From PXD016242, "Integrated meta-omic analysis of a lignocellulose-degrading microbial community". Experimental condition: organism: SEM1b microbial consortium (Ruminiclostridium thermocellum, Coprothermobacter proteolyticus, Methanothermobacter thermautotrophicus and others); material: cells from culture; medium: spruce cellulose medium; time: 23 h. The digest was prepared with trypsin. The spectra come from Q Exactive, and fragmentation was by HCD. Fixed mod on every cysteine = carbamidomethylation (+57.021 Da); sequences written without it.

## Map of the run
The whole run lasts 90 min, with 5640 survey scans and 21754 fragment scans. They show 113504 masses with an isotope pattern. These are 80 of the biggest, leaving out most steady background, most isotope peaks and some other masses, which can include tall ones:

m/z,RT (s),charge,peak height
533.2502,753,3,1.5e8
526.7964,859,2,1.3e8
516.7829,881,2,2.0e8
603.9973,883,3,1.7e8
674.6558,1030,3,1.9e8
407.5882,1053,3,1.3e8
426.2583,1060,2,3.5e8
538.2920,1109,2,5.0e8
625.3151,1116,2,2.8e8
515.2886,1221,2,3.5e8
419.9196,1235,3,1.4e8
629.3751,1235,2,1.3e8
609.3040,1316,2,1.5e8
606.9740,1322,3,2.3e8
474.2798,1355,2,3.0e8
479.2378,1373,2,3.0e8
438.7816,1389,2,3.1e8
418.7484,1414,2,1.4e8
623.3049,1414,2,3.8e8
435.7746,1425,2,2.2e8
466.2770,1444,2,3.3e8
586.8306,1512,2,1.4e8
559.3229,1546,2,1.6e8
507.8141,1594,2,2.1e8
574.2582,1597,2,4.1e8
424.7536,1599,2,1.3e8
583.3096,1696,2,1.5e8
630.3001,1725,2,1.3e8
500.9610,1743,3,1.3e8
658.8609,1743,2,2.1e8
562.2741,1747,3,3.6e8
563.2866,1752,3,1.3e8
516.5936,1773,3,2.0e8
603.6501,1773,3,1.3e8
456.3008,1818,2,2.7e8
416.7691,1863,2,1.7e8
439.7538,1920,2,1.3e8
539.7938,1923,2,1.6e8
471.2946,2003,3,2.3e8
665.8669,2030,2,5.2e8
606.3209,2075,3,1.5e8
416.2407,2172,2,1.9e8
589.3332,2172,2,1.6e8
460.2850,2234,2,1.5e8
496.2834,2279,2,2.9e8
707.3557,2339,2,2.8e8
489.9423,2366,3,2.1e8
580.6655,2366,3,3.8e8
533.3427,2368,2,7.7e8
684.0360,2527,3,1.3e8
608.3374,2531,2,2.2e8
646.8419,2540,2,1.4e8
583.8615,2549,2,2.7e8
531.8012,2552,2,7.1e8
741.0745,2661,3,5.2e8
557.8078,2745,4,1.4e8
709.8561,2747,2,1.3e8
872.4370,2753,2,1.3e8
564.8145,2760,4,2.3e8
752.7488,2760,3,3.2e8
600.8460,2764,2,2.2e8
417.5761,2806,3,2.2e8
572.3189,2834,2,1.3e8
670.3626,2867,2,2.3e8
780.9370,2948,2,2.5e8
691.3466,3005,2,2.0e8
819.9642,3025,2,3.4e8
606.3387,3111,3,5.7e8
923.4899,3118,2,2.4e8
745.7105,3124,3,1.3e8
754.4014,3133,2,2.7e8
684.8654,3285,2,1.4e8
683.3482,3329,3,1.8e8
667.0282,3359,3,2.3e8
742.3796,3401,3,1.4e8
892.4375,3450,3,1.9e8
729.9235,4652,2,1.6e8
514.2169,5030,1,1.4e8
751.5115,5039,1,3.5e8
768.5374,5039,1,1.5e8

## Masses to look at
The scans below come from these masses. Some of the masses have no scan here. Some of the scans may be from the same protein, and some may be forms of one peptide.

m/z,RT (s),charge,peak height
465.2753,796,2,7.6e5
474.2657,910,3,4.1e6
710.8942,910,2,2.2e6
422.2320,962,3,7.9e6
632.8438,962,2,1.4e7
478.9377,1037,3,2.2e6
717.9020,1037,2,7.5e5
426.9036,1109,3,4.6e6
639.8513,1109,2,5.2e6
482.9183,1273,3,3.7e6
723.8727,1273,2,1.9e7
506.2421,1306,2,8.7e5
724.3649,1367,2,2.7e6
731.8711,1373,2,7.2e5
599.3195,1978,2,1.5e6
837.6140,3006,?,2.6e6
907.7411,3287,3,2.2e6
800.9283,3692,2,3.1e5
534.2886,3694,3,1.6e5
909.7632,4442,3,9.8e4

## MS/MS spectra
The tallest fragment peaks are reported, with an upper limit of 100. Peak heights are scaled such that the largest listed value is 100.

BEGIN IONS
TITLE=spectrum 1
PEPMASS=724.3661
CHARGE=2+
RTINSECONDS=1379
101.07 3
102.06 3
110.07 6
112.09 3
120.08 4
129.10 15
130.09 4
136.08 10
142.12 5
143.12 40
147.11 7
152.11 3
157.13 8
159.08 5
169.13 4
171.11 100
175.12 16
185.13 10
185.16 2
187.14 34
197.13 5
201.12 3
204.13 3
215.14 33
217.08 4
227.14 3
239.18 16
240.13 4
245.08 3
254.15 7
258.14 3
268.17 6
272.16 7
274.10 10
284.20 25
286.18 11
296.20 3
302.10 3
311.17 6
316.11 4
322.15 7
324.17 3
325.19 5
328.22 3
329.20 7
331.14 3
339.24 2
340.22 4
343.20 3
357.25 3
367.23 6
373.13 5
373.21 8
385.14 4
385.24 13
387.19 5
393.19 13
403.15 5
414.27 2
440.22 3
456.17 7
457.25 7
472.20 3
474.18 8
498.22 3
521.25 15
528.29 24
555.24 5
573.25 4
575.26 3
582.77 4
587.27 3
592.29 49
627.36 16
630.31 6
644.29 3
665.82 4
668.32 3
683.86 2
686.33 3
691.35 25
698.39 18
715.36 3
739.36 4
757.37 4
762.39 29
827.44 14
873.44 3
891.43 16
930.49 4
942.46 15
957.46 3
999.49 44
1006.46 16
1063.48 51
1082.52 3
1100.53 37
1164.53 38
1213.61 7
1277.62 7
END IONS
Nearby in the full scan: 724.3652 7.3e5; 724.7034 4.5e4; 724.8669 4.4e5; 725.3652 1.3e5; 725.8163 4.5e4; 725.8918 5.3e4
Peak assignments: y1+ +R at 175.12; y2+ +M[Oxidation] at 322.15; y3+ +A at 393.19; y4+ +Q at 521.25; y5+ +A at 592.29; y6+ +V at 691.35; y7+ +A at 762.39; y8+ +E at 891.43; y9+ +N[Deamidated] at 1006.46; y10+ +G at 1063.48; y11+ +T at 1164.53; y11++ at 582.77; y12+ +L at 1277.62; b2+ +VA at 171.11; b3+ +L at 284.20; b4+ +T at 385.24; b7+ +GN[Deamidated]E at 686.33; b8+ +A at 757.37; y3-CH4SO+ at 329.20; y4-CH4SO+ at 457.25; y5-CH4SO+ at 528.29; y5-NH3+ at 575.26; y6-CH4SO+ at 627.36; y7-CH4SO+ at 698.39; y8-CH4SO+ at 827.44; y9-CH4SO+ at 942.46; y10-CH4SO+ at 999.49; y11-CH4SO+ at 1100.53; y12-CH4SO+ at 1213.61; y12-H2O++ at 630.31; y13-H2O++ at 665.82; b4-H2O+ at 367.23; b7-H2O+ at 668.32; b8-H2O+ at 739.36; a2+ at 143.12; a4+ at 357.25; precursor-H2O++ at 715.36; internal AL-CO at 157.13; internal TG at 159.08; internal AL at 185.13; internal LT-CO at 187.14; internal LT-H2O at 197.13; internal LT at 215.14; internal N[Deamidated]E-CO at 217.08; internal N[Deamidated]E at 245.08; internal LTG-H2O at 254.15; internal ALT-H2O at 268.17; internal LTG at 272.16; internal TGN[Deamidated] at 274.10; internal ALT at 286.18; internal GN[Deamidated]E at 302.10; internal N[Deamidated]EA at 316.11; internal ALTG at 343.20; internal GN[Deamidated]EA at 373.13; internal LTGN[Deamidated] at 387.19; internal TGN[Deamidated]E at 403.15; imm. Q at 101.07; imm. E at 102.06; imm. R-NH3 at 112.09
Call: VALTGN[Deamidated]EAVAQAM[Oxidation]R
Conf.: secure, 99%
Source protein: Pyruvate synthase subunit PorA (porA, F4LRY4, Tepidanaerobacter acetatoxydans)

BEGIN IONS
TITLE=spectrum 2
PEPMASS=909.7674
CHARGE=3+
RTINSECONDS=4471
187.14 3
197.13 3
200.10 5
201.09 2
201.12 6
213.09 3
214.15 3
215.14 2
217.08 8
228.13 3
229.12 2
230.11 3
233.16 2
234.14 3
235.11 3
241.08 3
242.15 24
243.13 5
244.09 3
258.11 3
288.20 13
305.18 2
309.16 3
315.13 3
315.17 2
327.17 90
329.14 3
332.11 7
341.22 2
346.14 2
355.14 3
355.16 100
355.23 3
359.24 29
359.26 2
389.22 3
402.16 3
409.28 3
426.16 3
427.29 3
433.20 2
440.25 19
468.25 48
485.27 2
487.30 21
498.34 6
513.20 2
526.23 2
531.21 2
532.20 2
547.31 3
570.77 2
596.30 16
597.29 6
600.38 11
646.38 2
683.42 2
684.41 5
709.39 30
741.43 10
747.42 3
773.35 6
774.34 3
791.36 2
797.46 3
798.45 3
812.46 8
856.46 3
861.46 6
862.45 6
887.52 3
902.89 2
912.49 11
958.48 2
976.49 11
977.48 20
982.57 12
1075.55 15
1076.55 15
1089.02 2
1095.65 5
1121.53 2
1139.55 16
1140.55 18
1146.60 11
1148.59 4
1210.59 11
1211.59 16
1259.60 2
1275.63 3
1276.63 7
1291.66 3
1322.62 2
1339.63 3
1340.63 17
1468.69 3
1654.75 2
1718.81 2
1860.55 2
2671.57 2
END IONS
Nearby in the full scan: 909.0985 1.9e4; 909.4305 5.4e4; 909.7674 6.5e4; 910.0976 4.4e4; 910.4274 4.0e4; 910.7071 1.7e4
Peak assignments: y2+ +IR at 288.20; y3+ +A at 359.24; y4+ +Q at 487.30; y5+ +I at 600.38; y6+ +M[Oxidation] at 747.42; y7+ +N[Deamidated] at 862.45; y8+ +D at 977.48; y9+ +Y at 1140.55; y9++ at 570.77; y10+ +A at 1211.59; y11+ +E at 1340.63; y12+ +Q at 1468.69; b2+ +Q[Deamidated]A at 201.09; b3+ +G at 258.11; b12+ at 1259.60; y6-CH4SO+ at 683.42; y7-CH4SO+ at 798.45; y10-H2O++ at 597.29; y11-CH4SO+ at 1276.63; y11-H2O+ at 1322.62; y15-CH4SO+ at 1718.81; b3-NH3+ at 241.08; a3+ at 230.11; internal AGV at 228.13; internal ENA at 315.13; internal AQE at 329.14; internal VIQ at 341.22; internal IQL at 355.23; internal QLF at 389.22; internal SENA at 402.16
Call: Q[Deamidated]AGVIQLFSENAQEAYDN[Deamidated]M[Oxidation]IQAIR
Conf.: probable, 85%
Source protein: Pyruvate synthase subunit PorA (porA, F4LRY4, Tepidanaerobacter acetatoxydans)

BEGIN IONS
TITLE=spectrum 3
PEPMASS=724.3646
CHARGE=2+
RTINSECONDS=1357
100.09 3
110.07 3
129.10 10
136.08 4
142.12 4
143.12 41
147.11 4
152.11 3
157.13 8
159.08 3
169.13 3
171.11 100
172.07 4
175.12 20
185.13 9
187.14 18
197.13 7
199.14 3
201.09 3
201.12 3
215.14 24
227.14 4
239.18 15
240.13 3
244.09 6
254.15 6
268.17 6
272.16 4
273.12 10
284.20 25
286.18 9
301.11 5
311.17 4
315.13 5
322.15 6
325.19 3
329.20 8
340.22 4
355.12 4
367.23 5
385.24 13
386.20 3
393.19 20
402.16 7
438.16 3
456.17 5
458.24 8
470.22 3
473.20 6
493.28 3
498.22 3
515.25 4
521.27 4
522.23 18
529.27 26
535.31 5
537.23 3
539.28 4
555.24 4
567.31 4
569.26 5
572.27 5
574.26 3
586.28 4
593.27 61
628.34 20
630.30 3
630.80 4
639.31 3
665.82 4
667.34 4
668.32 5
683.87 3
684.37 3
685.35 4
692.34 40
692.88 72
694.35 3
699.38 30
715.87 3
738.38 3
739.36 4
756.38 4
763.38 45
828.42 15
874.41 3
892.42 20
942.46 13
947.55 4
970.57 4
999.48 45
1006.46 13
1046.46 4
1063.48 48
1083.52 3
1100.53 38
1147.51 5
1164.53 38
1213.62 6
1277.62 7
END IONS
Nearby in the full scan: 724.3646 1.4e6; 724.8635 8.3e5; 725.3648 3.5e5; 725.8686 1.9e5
Same precursor as scan 1 and at about the same time. A modification may sit on another residue here, which would move the fragments between the two sites. Shared peaks include that scan's b4+, y1+, y2+, y3+, y9+, y10+, y11+ and y12+.
Peak assignments: y1+ +R at 175.12; y2+ +M[Oxidation] at 322.15; y3+ +A at 393.19; y4+ +Q[Deamidated] at 522.23; y5+ +A at 593.27; y6+ +V at 692.34; y7+ +A at 763.38; y8+ +E at 892.42; y9+ +N at 1006.46; y10+ +G at 1063.48; y11+ +T at 1164.53; y12+ +L at 1277.62; y12++ at 639.31; b2+ +VA at 171.11; b3+ +L at 284.20; b4+ +T at 385.24; b7+ +GNE at 685.35; b8+ +A at 756.38; y4-CH4SO+ at 458.24; y5-CH4SO+ at 529.27; y6-CH4SO+ at 628.34; y7-CH4SO+ at 699.38; y8-CH4SO+ at 828.42; y8-H2O+ at 874.41; y9-CH4SO+ at 942.46; y10-CH4SO+ at 999.48; y10-NH3+ at 1046.46; y11-CH4SO+ at 1100.53; y11-NH3+ at 1147.51; y11-NH3++ at 574.26; y12-CH4SO+ at 1213.62; y12-H2O++ at 630.30; y12-NH3++ at 630.80; y13-H2O++ at 665.82; b4-H2O+ at 367.23; b6-NH3+ at 539.28; b7-H2O+ at 667.34; b7-NH3+ at 668.32; b8-H2O+ at 738.38; b8-NH3+ at 739.36; a2+ at 143.12; internal AL-CO at 157.13; internal TG at 159.08; internal GN at 172.07; internal AL at 185.13; internal LT-CO at 187.14; internal LT-H2O at 197.13; internal EA at 201.09; internal LT at 215.14; internal NE at 244.09; internal LTG-H2O at 254.15; internal ALT-H2O at 268.17; internal LTG at 272.16; internal TGN at 273.12; internal ALT at 286.18; internal GNE at 301.11; internal NEA at 315.13; internal LTGN at 386.20; internal TGNE at 402.16
Call: VALTGNEAVAQ[Deamidated]AM[Oxidation]R
Conf.: secure, 99%
Source protein: Pyruvate synthase subunit PorA (porA, F4LRY4, Tepidanaerobacter acetatoxydans)

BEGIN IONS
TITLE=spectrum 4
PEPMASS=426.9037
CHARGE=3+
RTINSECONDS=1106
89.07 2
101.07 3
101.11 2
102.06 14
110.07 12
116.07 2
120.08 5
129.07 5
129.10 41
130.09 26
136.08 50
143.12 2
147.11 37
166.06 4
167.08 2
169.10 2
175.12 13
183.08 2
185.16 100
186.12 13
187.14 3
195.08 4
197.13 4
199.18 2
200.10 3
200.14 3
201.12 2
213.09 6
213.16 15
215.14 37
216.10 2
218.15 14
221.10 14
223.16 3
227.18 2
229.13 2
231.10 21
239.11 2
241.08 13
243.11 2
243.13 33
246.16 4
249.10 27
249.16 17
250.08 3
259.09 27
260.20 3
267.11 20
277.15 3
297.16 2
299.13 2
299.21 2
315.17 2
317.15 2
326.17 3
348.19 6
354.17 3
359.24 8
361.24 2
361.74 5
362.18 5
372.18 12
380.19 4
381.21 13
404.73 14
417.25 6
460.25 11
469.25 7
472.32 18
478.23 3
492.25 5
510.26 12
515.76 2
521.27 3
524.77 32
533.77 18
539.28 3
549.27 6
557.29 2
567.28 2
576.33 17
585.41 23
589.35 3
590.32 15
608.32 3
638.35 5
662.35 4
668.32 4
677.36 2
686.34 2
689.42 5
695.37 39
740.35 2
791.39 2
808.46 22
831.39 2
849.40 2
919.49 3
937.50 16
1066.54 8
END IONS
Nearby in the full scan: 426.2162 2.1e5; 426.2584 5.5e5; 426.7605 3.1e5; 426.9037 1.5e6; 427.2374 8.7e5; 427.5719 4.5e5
Peak assignments: none made
Call: none found

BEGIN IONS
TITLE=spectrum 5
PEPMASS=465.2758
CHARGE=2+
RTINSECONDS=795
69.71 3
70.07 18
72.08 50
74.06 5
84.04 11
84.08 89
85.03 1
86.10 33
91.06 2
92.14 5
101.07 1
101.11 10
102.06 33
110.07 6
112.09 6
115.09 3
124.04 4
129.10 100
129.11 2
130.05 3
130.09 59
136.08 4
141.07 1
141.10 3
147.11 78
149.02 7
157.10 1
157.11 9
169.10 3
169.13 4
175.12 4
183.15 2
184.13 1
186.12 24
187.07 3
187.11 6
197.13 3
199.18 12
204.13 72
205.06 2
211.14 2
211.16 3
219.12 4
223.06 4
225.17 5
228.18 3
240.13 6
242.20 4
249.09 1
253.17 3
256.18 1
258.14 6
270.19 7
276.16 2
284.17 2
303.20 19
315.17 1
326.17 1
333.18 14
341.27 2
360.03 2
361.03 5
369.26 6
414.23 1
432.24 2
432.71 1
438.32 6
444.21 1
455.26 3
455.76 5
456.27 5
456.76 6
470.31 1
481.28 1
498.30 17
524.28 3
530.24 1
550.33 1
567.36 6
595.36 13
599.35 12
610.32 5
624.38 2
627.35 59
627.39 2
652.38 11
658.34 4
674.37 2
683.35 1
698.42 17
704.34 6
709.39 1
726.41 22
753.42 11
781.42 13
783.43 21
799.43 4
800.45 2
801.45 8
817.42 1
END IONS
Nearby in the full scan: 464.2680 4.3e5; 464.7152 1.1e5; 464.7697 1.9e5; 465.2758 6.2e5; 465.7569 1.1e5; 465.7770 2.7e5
Peak assignments: y1+ +K at 147.11; y2+ +G at 204.13; y3+ +V at 303.20; y4+ +E at 432.24; y6+ +IE at 674.37; b2+ +RV at 256.18; b3+ +I at 369.26; b4+ +E at 498.30; b5+ +E at 627.35; b6+ +V at 726.41; b7+ +G at 783.43; y1-H2O+ at 129.10; y1-NH3+ at 130.09; y2-H2O+ at 186.12; y2-NH3+ at 187.11; y4-H2O+ at 414.23; b4-NH3+ at 481.28; b5-NH3+ at 610.32; b6-NH3+ at 709.39; a1+ at 129.11; a2+ at 228.18; a3+ at 341.27; a4+ at 470.31; a5+ at 599.35; a6+ at 698.42; precursor-H2O++ at 456.27; precursor-NH3++ at 456.76; internal VG at 157.10; imm. V at 72.08; imm. E-H2O at 84.04; imm. K-NH3 at 84.08; imm. L/I at 86.10; imm. K at 101.11; imm. E at 102.06; imm. R-NH3 at 112.09
Call: RVIEEVGK
Conf.: secure, 99%
Source protein: Pyruvate synthase subunit PorA (porA, F4LRY4, Tepidanaerobacter acetatoxydans)

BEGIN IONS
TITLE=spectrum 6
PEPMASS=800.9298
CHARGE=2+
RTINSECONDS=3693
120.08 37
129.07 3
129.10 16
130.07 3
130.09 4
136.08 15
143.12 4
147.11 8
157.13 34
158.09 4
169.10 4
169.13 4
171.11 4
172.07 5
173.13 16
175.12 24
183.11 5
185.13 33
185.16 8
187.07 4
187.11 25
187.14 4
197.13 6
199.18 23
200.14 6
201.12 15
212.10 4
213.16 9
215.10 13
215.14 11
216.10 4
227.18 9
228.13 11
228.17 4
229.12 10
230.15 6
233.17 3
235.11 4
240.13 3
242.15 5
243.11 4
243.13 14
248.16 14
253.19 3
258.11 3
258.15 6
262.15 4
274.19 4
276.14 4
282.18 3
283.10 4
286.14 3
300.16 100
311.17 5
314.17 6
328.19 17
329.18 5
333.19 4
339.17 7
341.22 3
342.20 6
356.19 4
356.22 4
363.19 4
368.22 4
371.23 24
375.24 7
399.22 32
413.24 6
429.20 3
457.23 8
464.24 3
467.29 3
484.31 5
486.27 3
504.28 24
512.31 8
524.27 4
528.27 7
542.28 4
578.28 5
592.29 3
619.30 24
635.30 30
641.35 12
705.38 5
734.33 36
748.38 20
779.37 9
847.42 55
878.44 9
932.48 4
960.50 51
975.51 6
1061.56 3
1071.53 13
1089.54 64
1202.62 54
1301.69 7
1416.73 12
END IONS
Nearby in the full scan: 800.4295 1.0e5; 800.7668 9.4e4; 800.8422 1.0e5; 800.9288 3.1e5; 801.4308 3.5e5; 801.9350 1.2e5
Peak assignments: y1+ +R at 175.12; y2+ +V at 274.19; y3+ +T at 375.24; y4+ +E at 504.28; y5+ +D at 619.30; y6+ +D at 734.33; y7+ +L at 847.42; y8+ +I at 960.50; y9+ +E at 1089.54; y10+ +L at 1202.62; y11+ +V at 1301.69; y12+ +D at 1416.73; b2+ +AL at 185.13; b3+ +D at 300.16; b4+ +V at 399.22; b5+ +L at 512.31; b6+ +E at 641.35; y1-NH3+ at 158.09; y4-H2O+ at 486.27; y9-H2O+ at 1071.53; a2+ at 157.13; a4+ at 371.23; a5+ at 484.31; internal TV-CO at 173.13; internal TV-H2O at 183.11; internal VL-CO at 185.16; internal DV-CO at 187.11; internal IL-CO at 199.18; internal TV at 201.12; internal VL at 213.16; internal DV at 215.10; internal LE-CO at 215.14; internal IL at 227.18; internal LD at 229.12; internal LE at 243.13; internal LDV at 328.19; internal VLE at 342.20; internal LEI at 356.22; internal DVLE at 457.23
Call: ALDVLEILDDETVR
Conf.: secure, 99%
Source protein: Pyruvate synthase subunit PorA (porA, F4LRY4, Tepidanaerobacter acetatoxydans)

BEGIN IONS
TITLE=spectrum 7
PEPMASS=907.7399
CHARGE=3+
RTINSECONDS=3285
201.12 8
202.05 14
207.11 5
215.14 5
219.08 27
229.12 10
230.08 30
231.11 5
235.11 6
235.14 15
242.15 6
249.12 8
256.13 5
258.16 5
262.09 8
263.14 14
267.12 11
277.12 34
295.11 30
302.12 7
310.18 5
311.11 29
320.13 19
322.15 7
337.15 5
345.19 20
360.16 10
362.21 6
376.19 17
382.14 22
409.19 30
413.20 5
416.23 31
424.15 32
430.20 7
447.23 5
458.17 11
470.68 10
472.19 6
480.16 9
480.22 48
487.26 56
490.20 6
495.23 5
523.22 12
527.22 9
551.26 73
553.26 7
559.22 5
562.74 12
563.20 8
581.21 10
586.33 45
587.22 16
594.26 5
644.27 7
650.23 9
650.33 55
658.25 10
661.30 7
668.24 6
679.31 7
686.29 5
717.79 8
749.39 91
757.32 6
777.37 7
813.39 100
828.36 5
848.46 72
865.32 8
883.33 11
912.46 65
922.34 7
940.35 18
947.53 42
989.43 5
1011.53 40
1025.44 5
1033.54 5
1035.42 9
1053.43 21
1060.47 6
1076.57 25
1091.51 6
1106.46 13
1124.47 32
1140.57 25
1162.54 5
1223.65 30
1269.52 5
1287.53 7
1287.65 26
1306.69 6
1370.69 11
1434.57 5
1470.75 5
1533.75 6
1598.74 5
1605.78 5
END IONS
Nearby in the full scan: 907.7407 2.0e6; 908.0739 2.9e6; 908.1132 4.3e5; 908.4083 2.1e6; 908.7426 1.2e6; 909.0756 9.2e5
Peak assignments: y2+ +M[Oxidation]R at 322.15; y3+ +S at 409.19; y4+ +A at 480.22; y5+ +A at 551.26; y6+ +V at 650.33; y7+ +Y at 813.39; y8+ +V at 912.46; y9+ +V at 1011.53; y10+ +E at 1140.57; b13+ at 1434.57; y2-CH4SO+ at 258.16; y3-CH4SO+ at 345.19; y4-CH4SO+ at 416.23; y5-CH4SO+ at 487.26; y6-CH4SO+ at 586.33; y7-CH4SO+ at 749.39; y8-CH4SO+ at 848.46; y9-CH4SO+ at 947.53; y10-CH4SO+ at 1076.57; y11-CH4SO+ at 1223.65; internal GLA at 242.15; internal VVY at 362.21; internal FEV at 376.19
Call: AMTCTSSQGLAYM[Dioxidation]FEVVYVAASM[Oxidation]R
Conf.: outside chance, 30%
Next best: AM[Oxidation]TCTSSQGLAYM[Dioxidation]FEVVYVAASMR - outside chance, 5%
The fragments leave the site open.
Source protein: Pyruvate synthase subunit PorA (porA, F4LRY4, Tepidanaerobacter acetatoxydans), if the peptide is right

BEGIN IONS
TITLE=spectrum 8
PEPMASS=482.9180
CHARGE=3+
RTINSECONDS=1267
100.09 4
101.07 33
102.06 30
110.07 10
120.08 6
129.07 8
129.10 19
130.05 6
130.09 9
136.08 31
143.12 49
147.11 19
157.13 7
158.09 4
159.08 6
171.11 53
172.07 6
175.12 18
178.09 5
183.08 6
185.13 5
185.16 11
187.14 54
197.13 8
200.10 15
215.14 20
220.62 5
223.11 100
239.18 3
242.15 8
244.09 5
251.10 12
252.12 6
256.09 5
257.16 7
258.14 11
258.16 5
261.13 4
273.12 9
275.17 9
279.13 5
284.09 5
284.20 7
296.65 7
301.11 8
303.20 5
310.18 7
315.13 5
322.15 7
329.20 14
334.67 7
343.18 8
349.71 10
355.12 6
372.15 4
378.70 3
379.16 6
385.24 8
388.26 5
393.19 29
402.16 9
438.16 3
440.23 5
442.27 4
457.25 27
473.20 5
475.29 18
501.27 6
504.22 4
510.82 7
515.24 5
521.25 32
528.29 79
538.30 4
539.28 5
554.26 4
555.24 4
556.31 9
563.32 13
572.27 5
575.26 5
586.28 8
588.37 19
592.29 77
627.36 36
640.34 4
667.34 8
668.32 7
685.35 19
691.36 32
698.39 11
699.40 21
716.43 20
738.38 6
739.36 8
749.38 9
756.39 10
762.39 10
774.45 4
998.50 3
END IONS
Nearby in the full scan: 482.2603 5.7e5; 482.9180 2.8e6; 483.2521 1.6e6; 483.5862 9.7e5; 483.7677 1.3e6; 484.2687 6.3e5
Against scan 3, this peptide measures about 0.98 Da lighter. Recurring here: that scan's b2+, b3+, b4+, b7+, b8+, y1+, y2+ and y3+. Moved by the same mass: that scan's y4+ to 521.25, y5+ to 592.29, y6+ to 691.36, y7+ to 762.39.
Peak assignments: y1+ +R at 175.12; y2+ +M[Oxidation] at 322.15; y3+ +A at 393.19; y4+ +Q at 521.25; y4++ at 261.13; y5+ +A at 592.29; y5++ at 296.65; y6+ +V at 691.36; y7+ +A at 762.39; b2+ +VA at 171.11; b3+ +L at 284.20; b4+ +T at 385.24; b5+ +G at 442.27; b6+ +N at 556.31; b7+ +E at 685.35; b8+ +A at 756.39; y1-NH3+ at 158.09; y2-CH4SO+ at 258.16; y3-CH4SO+ at 329.20; y4-CH4SO+ at 457.25; y4-NH3+ at 504.22; y5-CH4SO+ at 528.29; y5-NH3+ at 575.26; y6-CH4SO+ at 627.36; y7-CH4SO+ at 698.39; y10-CH4SO+ at 998.50; b6-H2O+ at 538.30; b6-NH3+ at 539.28; b7-H2O+ at 667.34; b7-NH3+ at 668.32; b8-H2O+ at 738.38; b8-NH3+ at 739.36; a2+ at 143.12; internal AVA at 242.15; internal TGN at 273.12; internal GNE at 301.11; internal NEA at 315.13; internal GNEA at 372.15; internal TGNE at 402.16; imm. Q at 101.07; imm. E at 102.06
Call: VALTGNEAVAQAM[Oxidation]R
Conf.: secure, 99%
Source protein: Pyruvate synthase subunit PorA (porA, F4LRY4, Tepidanaerobacter acetatoxydans)

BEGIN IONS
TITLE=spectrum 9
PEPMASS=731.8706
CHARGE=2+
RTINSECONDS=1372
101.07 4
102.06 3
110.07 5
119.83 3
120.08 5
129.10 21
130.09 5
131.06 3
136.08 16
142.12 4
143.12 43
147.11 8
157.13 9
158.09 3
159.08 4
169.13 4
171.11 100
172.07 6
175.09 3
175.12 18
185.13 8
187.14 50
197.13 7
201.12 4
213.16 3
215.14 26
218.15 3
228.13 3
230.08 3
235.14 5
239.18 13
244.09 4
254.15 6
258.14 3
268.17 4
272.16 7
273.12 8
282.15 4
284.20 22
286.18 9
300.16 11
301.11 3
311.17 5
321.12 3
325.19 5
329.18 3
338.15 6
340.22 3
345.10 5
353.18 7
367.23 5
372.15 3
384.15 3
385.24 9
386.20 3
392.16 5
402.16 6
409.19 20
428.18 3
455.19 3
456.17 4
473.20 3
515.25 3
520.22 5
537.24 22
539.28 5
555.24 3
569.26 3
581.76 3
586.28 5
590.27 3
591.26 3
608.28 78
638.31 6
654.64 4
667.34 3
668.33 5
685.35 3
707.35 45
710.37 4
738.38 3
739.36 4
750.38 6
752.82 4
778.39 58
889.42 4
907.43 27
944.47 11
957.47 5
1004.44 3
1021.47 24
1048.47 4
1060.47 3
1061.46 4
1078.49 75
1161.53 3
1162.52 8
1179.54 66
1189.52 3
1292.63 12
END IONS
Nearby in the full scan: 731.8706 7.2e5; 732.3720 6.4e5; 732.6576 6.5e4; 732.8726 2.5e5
Against scan 8, this peptide measures about 15.99 Da heavier. Shared peaks include scan 8's b2+, b3+, b4+, b7+ and y1+. Shifted by that mass: that scan's y2+ to 338.15, y3+ to 409.19, y4+ to 537.24, y5+ to 608.28, y6+ to 707.35.
Peak assignments: y1+ +R at 175.12; y2+ +M[Dioxidation] at 338.15; y3+ +A at 409.19; y4+ +Q at 537.24; y5+ +A at 608.28; y6+ +V at 707.35; y7+ +A at 778.39; y8+ +E at 907.43; y9+ +N at 1021.47; y10+ +G at 1078.49; y11+ +T at 1179.54; y11++ at 590.27; y12+ +L at 1292.63; b2+ +VA at 171.11; b3+ +L at 284.20; b4+ +T at 385.24; b7+ +GNE at 685.35; y1-NH3+ at 158.09; y2-NH3+ at 321.12; y3-NH3+ at 392.16; y4-NH3+ at 520.22; y5-NH3+ at 591.26; y8-H2O+ at 889.42; y9-NH3+ at 1004.44; y10-H2O+ at 1060.47; y10-NH3+ at 1061.46; y11-H2O+ at 1161.53; y11-NH3+ at 1162.52; y11-NH3++ at 581.76; y12-NH3++ at 638.31; b4-H2O+ at 367.23; b6-NH3+ at 539.28; b7-H2O+ at 667.34; b7-NH3+ at 668.33; b8-H2O+ at 738.38; b8-NH3+ at 739.36; a2+ at 143.12; internal AL-CO at 157.13; internal TG at 159.08; internal GN at 172.07; internal AL at 185.13; internal LT-CO at 187.14; internal LT-H2O at 197.13; internal LT at 215.14; internal NE at 244.09; internal LTG-H2O at 254.15; internal ALT-H2O at 268.17; internal LTG at 272.16; internal TGN at 273.12; internal EAV-H2O at 282.15; internal ALT at 286.18; internal EAV at 300.16; internal GNE at 301.11; internal GNEA at 372.15; internal LTGN at 386.20; internal TGNE at 402.16; imm. Q at 101.07; imm. E at 102.06
Call: VALTGNEAVAQAM[Dioxidation]R
Conf.: probable, 90%
Source protein: Pyruvate synthase subunit PorA (porA, F4LRY4, Tepidanaerobacter acetatoxydans)

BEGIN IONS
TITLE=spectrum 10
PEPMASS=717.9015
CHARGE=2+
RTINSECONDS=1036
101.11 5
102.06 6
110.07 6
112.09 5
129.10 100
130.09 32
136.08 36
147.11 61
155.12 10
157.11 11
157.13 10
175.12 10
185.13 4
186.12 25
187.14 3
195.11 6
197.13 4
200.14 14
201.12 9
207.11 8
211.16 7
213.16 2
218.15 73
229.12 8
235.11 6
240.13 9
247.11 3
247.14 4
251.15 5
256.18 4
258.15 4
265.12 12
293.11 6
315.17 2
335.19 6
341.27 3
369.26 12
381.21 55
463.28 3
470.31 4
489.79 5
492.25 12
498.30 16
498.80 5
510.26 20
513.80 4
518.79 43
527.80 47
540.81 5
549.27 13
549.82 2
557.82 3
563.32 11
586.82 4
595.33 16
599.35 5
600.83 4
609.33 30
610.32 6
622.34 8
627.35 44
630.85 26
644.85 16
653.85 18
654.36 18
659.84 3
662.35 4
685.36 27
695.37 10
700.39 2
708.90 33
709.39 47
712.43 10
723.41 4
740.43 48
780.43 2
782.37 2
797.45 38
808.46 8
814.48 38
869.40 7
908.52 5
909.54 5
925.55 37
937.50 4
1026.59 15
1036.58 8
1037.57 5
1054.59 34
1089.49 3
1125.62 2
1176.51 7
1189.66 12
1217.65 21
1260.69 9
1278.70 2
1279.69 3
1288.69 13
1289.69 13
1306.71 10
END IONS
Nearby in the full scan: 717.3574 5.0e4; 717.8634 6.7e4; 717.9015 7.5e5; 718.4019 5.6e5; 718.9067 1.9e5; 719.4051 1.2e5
Peak assignments: none made
Call: unknown

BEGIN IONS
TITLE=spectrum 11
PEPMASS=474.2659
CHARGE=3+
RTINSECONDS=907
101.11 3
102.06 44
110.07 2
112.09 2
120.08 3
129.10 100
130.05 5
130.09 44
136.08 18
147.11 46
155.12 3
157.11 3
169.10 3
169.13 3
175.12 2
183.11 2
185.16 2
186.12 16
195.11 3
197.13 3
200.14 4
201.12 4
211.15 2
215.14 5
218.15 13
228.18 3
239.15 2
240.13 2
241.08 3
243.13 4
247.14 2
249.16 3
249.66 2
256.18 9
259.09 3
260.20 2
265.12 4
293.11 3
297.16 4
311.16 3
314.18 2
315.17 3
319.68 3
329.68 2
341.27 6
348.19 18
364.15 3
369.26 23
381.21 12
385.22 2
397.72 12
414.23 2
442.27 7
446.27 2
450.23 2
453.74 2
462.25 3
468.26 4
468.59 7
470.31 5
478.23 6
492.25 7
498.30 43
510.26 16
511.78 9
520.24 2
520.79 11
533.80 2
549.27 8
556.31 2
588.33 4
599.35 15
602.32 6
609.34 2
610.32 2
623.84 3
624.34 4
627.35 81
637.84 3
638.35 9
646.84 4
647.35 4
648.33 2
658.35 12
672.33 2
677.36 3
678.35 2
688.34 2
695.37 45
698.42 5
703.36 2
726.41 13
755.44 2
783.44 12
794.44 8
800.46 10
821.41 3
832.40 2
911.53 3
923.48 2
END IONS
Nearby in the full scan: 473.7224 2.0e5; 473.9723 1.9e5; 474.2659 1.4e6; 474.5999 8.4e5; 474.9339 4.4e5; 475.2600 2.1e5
Relative to scan 5, the neutral mass is about 491.24 Da heavier. Recurring here: that scan's b2+, b3+, b4+, b5+, b6+, b7+ and y1+. Moved by the same mass: scan 5's y2+ to 695.37 (y6+ here), y3+ to 794.44 (y7+ here), y4+ to 923.48 (y8+ here).
Peak assignments: y1+ +K at 147.11; y2+ +A at 218.15; y3+ +Y at 381.21; y4+ +E at 510.26; y5+ +K at 638.35; y5++ at 319.68; y6+ +G at 695.37; y6++ at 348.19; y7+ +V at 794.44; y7++ at 397.72; y8+ +E at 923.48; y8++ at 462.25; b2+ +RV at 256.18; b3+ +I at 369.26; b4+ +E at 498.30; b4++ at 249.66; b5+ +E at 627.35; b5++ at 314.18; b6+ +V at 726.41; b7+ +G at 783.44; b8+ +K at 911.53; b9++ +E at 520.79; b10++ +Y at 602.32; b11++ +A at 637.84; y1-H2O+ at 129.10; y1-NH3+ at 130.09; y2-H2O+ at 200.14; y2-NH3+ at 201.12; y4-H2O+ at 492.25; y5-NH3++ at 311.16; y6-H2O+ at 677.36; y11-H2O++ at 623.84; b2-NH3+ at 239.15; b2-NH3++ at 120.08; b5-H2O+ at 609.34; b5-NH3+ at 610.32; b9-H2O++ at 511.78; a2+ at 228.18; a3+ at 341.27; a4+ at 470.31; a5+ at 599.35; a6+ at 698.42; a7+ at 755.44; precursor-H2O+++ at 468.26; internal GK at 186.12; internal IE-CO at 215.14; internal EE-H2O at 241.08; internal IE at 243.13; internal EE at 259.09; internal EY-CO at 265.12; internal EY at 293.11; internal GKE-H2O at 297.16; internal GKE at 315.17; internal EYA at 364.15; internal EVGK at 414.23; internal GKEY at 478.23; imm. K at 101.11; imm. E at 102.06; imm. R-NH3 at 112.09; imm. Y at 136.08; y11-H2O++ isotope at 624.34
Call: RVIEEVGKEYAK
Conf.: secure, 99%
Source protein: Pyruvate synthase subunit PorA (porA, F4LRY4, Tepidanaerobacter acetatoxydans)

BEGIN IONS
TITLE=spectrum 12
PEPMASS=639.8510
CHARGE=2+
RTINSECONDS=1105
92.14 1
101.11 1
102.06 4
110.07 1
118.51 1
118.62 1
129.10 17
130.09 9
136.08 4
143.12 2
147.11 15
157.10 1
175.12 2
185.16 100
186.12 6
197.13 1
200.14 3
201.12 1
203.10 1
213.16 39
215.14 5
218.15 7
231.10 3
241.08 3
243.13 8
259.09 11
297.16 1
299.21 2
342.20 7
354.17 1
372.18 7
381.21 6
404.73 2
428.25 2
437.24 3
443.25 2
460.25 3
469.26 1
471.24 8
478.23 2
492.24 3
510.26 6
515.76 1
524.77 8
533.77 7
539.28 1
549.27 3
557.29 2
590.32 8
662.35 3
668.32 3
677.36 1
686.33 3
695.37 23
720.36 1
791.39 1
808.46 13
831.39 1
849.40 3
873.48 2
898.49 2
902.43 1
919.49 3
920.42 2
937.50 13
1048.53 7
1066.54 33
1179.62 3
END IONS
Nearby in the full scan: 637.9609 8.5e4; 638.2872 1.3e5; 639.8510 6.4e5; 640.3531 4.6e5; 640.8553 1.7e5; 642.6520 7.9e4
Peak assignments: none made
Call: no peptide assigned

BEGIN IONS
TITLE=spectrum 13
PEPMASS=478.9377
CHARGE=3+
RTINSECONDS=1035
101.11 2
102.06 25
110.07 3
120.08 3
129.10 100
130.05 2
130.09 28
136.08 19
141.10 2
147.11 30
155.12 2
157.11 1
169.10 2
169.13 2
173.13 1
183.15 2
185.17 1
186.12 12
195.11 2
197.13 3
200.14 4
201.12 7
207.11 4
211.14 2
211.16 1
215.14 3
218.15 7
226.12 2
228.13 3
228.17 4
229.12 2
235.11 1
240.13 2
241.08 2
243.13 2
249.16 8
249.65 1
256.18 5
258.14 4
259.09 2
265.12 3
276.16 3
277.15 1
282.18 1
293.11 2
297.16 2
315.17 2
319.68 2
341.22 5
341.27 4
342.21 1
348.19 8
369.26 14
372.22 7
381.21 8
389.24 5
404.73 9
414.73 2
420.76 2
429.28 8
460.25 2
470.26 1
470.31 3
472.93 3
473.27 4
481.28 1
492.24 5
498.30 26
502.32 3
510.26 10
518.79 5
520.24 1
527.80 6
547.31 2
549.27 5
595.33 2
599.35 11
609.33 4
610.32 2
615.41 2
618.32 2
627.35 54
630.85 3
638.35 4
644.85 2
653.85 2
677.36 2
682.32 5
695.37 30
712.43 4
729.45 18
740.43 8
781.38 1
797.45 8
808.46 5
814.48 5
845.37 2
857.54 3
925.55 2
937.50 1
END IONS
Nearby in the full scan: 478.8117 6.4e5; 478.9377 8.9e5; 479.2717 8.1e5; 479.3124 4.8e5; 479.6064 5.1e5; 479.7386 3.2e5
Peak assignments: none made
Call: unassigned

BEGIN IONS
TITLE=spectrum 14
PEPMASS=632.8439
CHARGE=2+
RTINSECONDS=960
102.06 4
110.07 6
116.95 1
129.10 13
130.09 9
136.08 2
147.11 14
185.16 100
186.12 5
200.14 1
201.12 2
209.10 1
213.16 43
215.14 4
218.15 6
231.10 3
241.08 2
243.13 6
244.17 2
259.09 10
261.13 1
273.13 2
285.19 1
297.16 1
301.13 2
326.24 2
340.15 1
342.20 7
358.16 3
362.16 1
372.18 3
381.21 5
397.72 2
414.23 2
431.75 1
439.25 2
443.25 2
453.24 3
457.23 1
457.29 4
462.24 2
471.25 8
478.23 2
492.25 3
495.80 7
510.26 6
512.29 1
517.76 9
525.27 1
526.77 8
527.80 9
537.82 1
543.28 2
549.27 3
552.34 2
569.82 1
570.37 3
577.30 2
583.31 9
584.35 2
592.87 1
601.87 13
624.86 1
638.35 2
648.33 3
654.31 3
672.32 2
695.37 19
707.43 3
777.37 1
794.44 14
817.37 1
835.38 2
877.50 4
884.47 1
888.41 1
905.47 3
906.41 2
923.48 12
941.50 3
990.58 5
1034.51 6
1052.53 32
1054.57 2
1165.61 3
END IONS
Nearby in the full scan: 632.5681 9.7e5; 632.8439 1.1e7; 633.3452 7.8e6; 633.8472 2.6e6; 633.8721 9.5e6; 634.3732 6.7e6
Relative to scan 11, the neutral mass is about 156.10 Da lighter. Recurring here: scan 11's y3+, y4+, y5+, y6+, y7+, y7++, y8+ and y8++. Moved by the same mass: that scan's b3+ to 213.16 (b2+ here), b4+ to 342.20 (b3+ here), b5+ to 471.25 (b4+ here).
Peak assignments: y1+ +K at 147.11; y2+ +A at 218.15; y3+ +Y at 381.21; y4+ +E at 510.26; y5+ +K at 638.35; y6+ +G at 695.37; y7+ +V at 794.44; y7++ at 397.72; y8+ +E at 923.48; y8++ at 462.24; y9+ +E at 1052.53; y9++ at 526.77; y10+ +I at 1165.61; y10++ at 583.31; b2+ +VI at 213.16; b3+ +E at 342.20; b4+ +E at 471.25; b8+ at 884.47; y1-H2O+ at 129.10; y1-NH3+ at 130.09; y2-H2O+ at 200.14; y2-NH3+ at 201.12; y4-H2O+ at 492.25; y8-H2O+ at 905.47; y9-H2O+ at 1034.51; y9-H2O++ at 517.76; a2+ at 185.16; a4+ at 443.25; internal GK at 186.12; internal IE-CO at 215.14; internal EE-CO at 231.10; internal EE-H2O at 241.08; internal IE at 243.13; internal EE at 259.09; internal VGK at 285.19; internal EEV-H2O at 340.15; internal EEV at 358.16; internal IEE at 372.18; internal EVGK at 414.23; internal GKEY at 478.23; imm. E at 102.06; imm. Y at 136.08
Call: VIEEVGKEYAK
Conf.: secure, 99%
Source protein: Pyruvate synthase subunit PorA (porA, F4LRY4, Tepidanaerobacter acetatoxydans)

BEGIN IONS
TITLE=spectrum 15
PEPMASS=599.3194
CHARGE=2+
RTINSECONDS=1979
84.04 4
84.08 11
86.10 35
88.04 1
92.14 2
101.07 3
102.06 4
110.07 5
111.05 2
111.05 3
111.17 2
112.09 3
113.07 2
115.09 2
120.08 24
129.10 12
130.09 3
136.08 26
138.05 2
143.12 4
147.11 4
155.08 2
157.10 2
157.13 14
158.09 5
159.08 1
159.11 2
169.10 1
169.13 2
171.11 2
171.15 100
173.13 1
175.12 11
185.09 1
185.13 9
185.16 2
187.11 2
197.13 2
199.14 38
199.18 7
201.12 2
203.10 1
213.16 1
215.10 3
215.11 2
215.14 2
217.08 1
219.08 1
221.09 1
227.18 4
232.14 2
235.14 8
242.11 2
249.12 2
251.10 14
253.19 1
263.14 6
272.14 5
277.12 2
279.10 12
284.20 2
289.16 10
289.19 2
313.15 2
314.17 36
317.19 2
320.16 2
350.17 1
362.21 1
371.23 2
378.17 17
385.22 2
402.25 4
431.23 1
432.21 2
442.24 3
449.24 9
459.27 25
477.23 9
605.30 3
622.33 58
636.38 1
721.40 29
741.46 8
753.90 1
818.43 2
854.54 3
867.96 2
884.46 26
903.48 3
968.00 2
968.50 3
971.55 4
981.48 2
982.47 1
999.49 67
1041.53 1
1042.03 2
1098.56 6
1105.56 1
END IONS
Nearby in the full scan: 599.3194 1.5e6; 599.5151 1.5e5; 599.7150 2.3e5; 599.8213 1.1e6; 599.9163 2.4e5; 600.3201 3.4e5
Peak assignments: y1+ +R at 175.12; y2+ +G at 232.14; y3+ +G at 289.16; y4+ +L at 402.25; y5+ +G at 459.27; y6+ +Y at 622.33; y7+ +V at 721.40; y8+ +Y at 884.46; y9+ +N[Deamidated] at 999.49; y10+ +V at 1098.56; b2+ +VV at 199.14; b3+ +N[Deamidated] at 314.17; b4+ +Y at 477.23; y1-NH3+ at 158.09; y2-NH3+ at 215.11; y3-NH3+ at 272.14; y4-NH3+ at 385.22; y5-NH3+ at 442.24; y6-NH3+ at 605.30; a2+ at 171.15; a4+ at 449.24; internal GL-CO at 143.12; internal GL at 171.11; internal VN[Deamidated]-CO at 187.11; internal VN[Deamidated] at 215.10; internal YG at 221.09; internal YV-CO at 235.14; internal N[Deamidated]Y-CO at 251.10; internal YV at 263.14; internal N[Deamidated]Y at 279.10; internal VYG at 320.16; internal VN[Deamidated]Y at 378.17; imm. L/I at 86.10; imm. R-NH3 at 112.09; imm. Y at 136.08
Call: VVN[Deamidated]YVYGLGGR
Conf.: secure, 99%
Source protein: Pyruvate synthase subunit PorA (porA, F4LRY4, Tepidanaerobacter acetatoxydans)

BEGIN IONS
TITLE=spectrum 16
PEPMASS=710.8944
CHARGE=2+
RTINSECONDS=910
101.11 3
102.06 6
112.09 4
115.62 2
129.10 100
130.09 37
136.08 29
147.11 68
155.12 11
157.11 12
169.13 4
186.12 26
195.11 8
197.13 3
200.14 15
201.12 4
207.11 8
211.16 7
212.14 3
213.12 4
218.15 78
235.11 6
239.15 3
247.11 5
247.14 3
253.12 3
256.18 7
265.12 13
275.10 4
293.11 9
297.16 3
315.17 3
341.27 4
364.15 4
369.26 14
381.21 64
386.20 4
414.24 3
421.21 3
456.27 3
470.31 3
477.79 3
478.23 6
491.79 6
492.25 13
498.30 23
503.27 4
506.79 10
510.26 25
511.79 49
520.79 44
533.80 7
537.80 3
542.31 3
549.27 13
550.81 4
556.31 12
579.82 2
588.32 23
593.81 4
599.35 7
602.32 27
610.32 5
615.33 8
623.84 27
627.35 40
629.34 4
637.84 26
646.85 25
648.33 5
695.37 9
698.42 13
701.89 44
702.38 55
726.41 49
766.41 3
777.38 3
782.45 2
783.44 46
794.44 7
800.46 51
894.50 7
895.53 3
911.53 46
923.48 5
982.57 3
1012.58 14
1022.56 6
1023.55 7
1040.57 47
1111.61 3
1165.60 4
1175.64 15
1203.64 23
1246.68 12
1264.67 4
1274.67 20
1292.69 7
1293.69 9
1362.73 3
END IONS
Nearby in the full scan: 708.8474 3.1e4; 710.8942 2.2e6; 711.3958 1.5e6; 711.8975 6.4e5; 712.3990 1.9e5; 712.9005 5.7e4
Same neutral mass as scan 11, in a different charge state and at about the same time. Shared peaks include that scan's b11++, y1+, y2+, y3+, y4+, y6+, y7+ and y8+.
Peak assignments: y1+ +K at 147.11; y2+ +A at 218.15; y3+ +Y at 381.21; y4+ +E at 510.26; y6+ +GK at 695.37; y7+ +V at 794.44; y8+ +E at 923.48; y10+ +IE at 1165.60; y11+ +V at 1264.67; b2+ +RV at 256.18; b3+ +I at 369.26; b4+ +E at 498.30; b5+ +E at 627.35; b6+ +V at 726.41; b7+ +G at 783.44; b8+ +K at 911.53; b8++ at 456.27; b9+ +E at 1040.57; b9++ at 520.79; b10+ +Y at 1203.64; b10++ at 602.32; b11+ +A at 1274.67; b11++ at 637.84; y1-H2O+ at 129.10; y1-NH3+ at 130.09; y2-H2O+ at 200.14; y2-NH3+ at 201.12; y4-H2O+ at 492.25; y11-H2O+ at 1246.68; y11-H2O++ at 623.84; b2-NH3+ at 239.15; b5-NH3+ at 610.32; b7-NH3+ at 766.41; b8-NH3+ at 894.50; b9-H2O+ at 1022.56; b9-NH3+ at 1023.55; b9-H2O++ at 511.79; b10-NH3++ at 593.81; a3+ at 341.27; a4+ at 470.31; a5+ at 599.35; a6+ at 698.42; a9+ at 1012.58; a10+ at 1175.64; precursor-H2O++ at 701.89; precursor-NH3++ at 702.38; internal GK at 186.12; internal YA-CO at 207.11; internal YA at 235.11; internal EY-CO at 265.12; internal EY-H2O at 275.10; internal EY at 293.11; internal GKE-H2O at 297.16; internal GKE at 315.17; internal EYA at 364.15; internal EVGK at 414.24; internal KEY at 421.21; internal GKEY at 478.23; imm. K at 101.11; imm. E at 102.06; imm. R-NH3 at 112.09; imm. Y at 136.08
Call: RVIEEVGKEYAK
Conf.: secure, 99%
Source protein: Pyruvate synthase subunit PorA (porA, F4LRY4, Tepidanaerobacter acetatoxydans)

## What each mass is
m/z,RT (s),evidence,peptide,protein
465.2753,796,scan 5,RVIEEVGK,porA
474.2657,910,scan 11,RVIEEVGKEYAK,porA
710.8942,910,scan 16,RVIEEVGKEYAK,porA
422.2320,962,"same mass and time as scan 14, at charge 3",VIEEVGKEYAK,porA
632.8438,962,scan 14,VIEEVGKEYAK,porA
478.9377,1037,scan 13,no label,-
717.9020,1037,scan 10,no label,-
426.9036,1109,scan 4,no label,-
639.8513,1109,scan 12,no label,-
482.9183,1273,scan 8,VALTGNEAVAQAM[Oxidation]R,porA
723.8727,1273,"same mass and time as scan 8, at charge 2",VALTGNEAVAQAM[Oxidation]R,porA
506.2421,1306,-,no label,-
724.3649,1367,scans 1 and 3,VALTGN[Deamidated]EAVAQAM[Oxidation]R,porA
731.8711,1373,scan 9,VALTGNEAVAQAM[Dioxidation]R,porA
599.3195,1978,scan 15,VVN[Deamidated]YVYGLGGR,porA
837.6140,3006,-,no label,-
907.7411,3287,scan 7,AMTCTSSQGLAYM[Dioxidation]FEVVYVAASM[Oxidation]R (only a guess),"porA, if the peptide is right"
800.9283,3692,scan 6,ALDVLEILDDETVR,porA
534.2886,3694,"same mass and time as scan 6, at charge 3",ALDVLEILDDETVR,porA
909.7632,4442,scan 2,Q[Deamidated]AGVIQLFSENAQEAYDN[Deamidated]M[Oxidation]IQAIR,porA

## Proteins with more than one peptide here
- Scans 1, 2, 3, 5, 6, 8, 9, 11, 14, 15 and 16: 7 peptides of Pyruvate synthase subunit PorA (porA, F4LRY4, Tepidanaerobacter acetatoxydans). These scans cover residues 5-18, 129-152, 175-188, 234-245 and 349-359 of its 393 residues. Scan 7 may belong here too.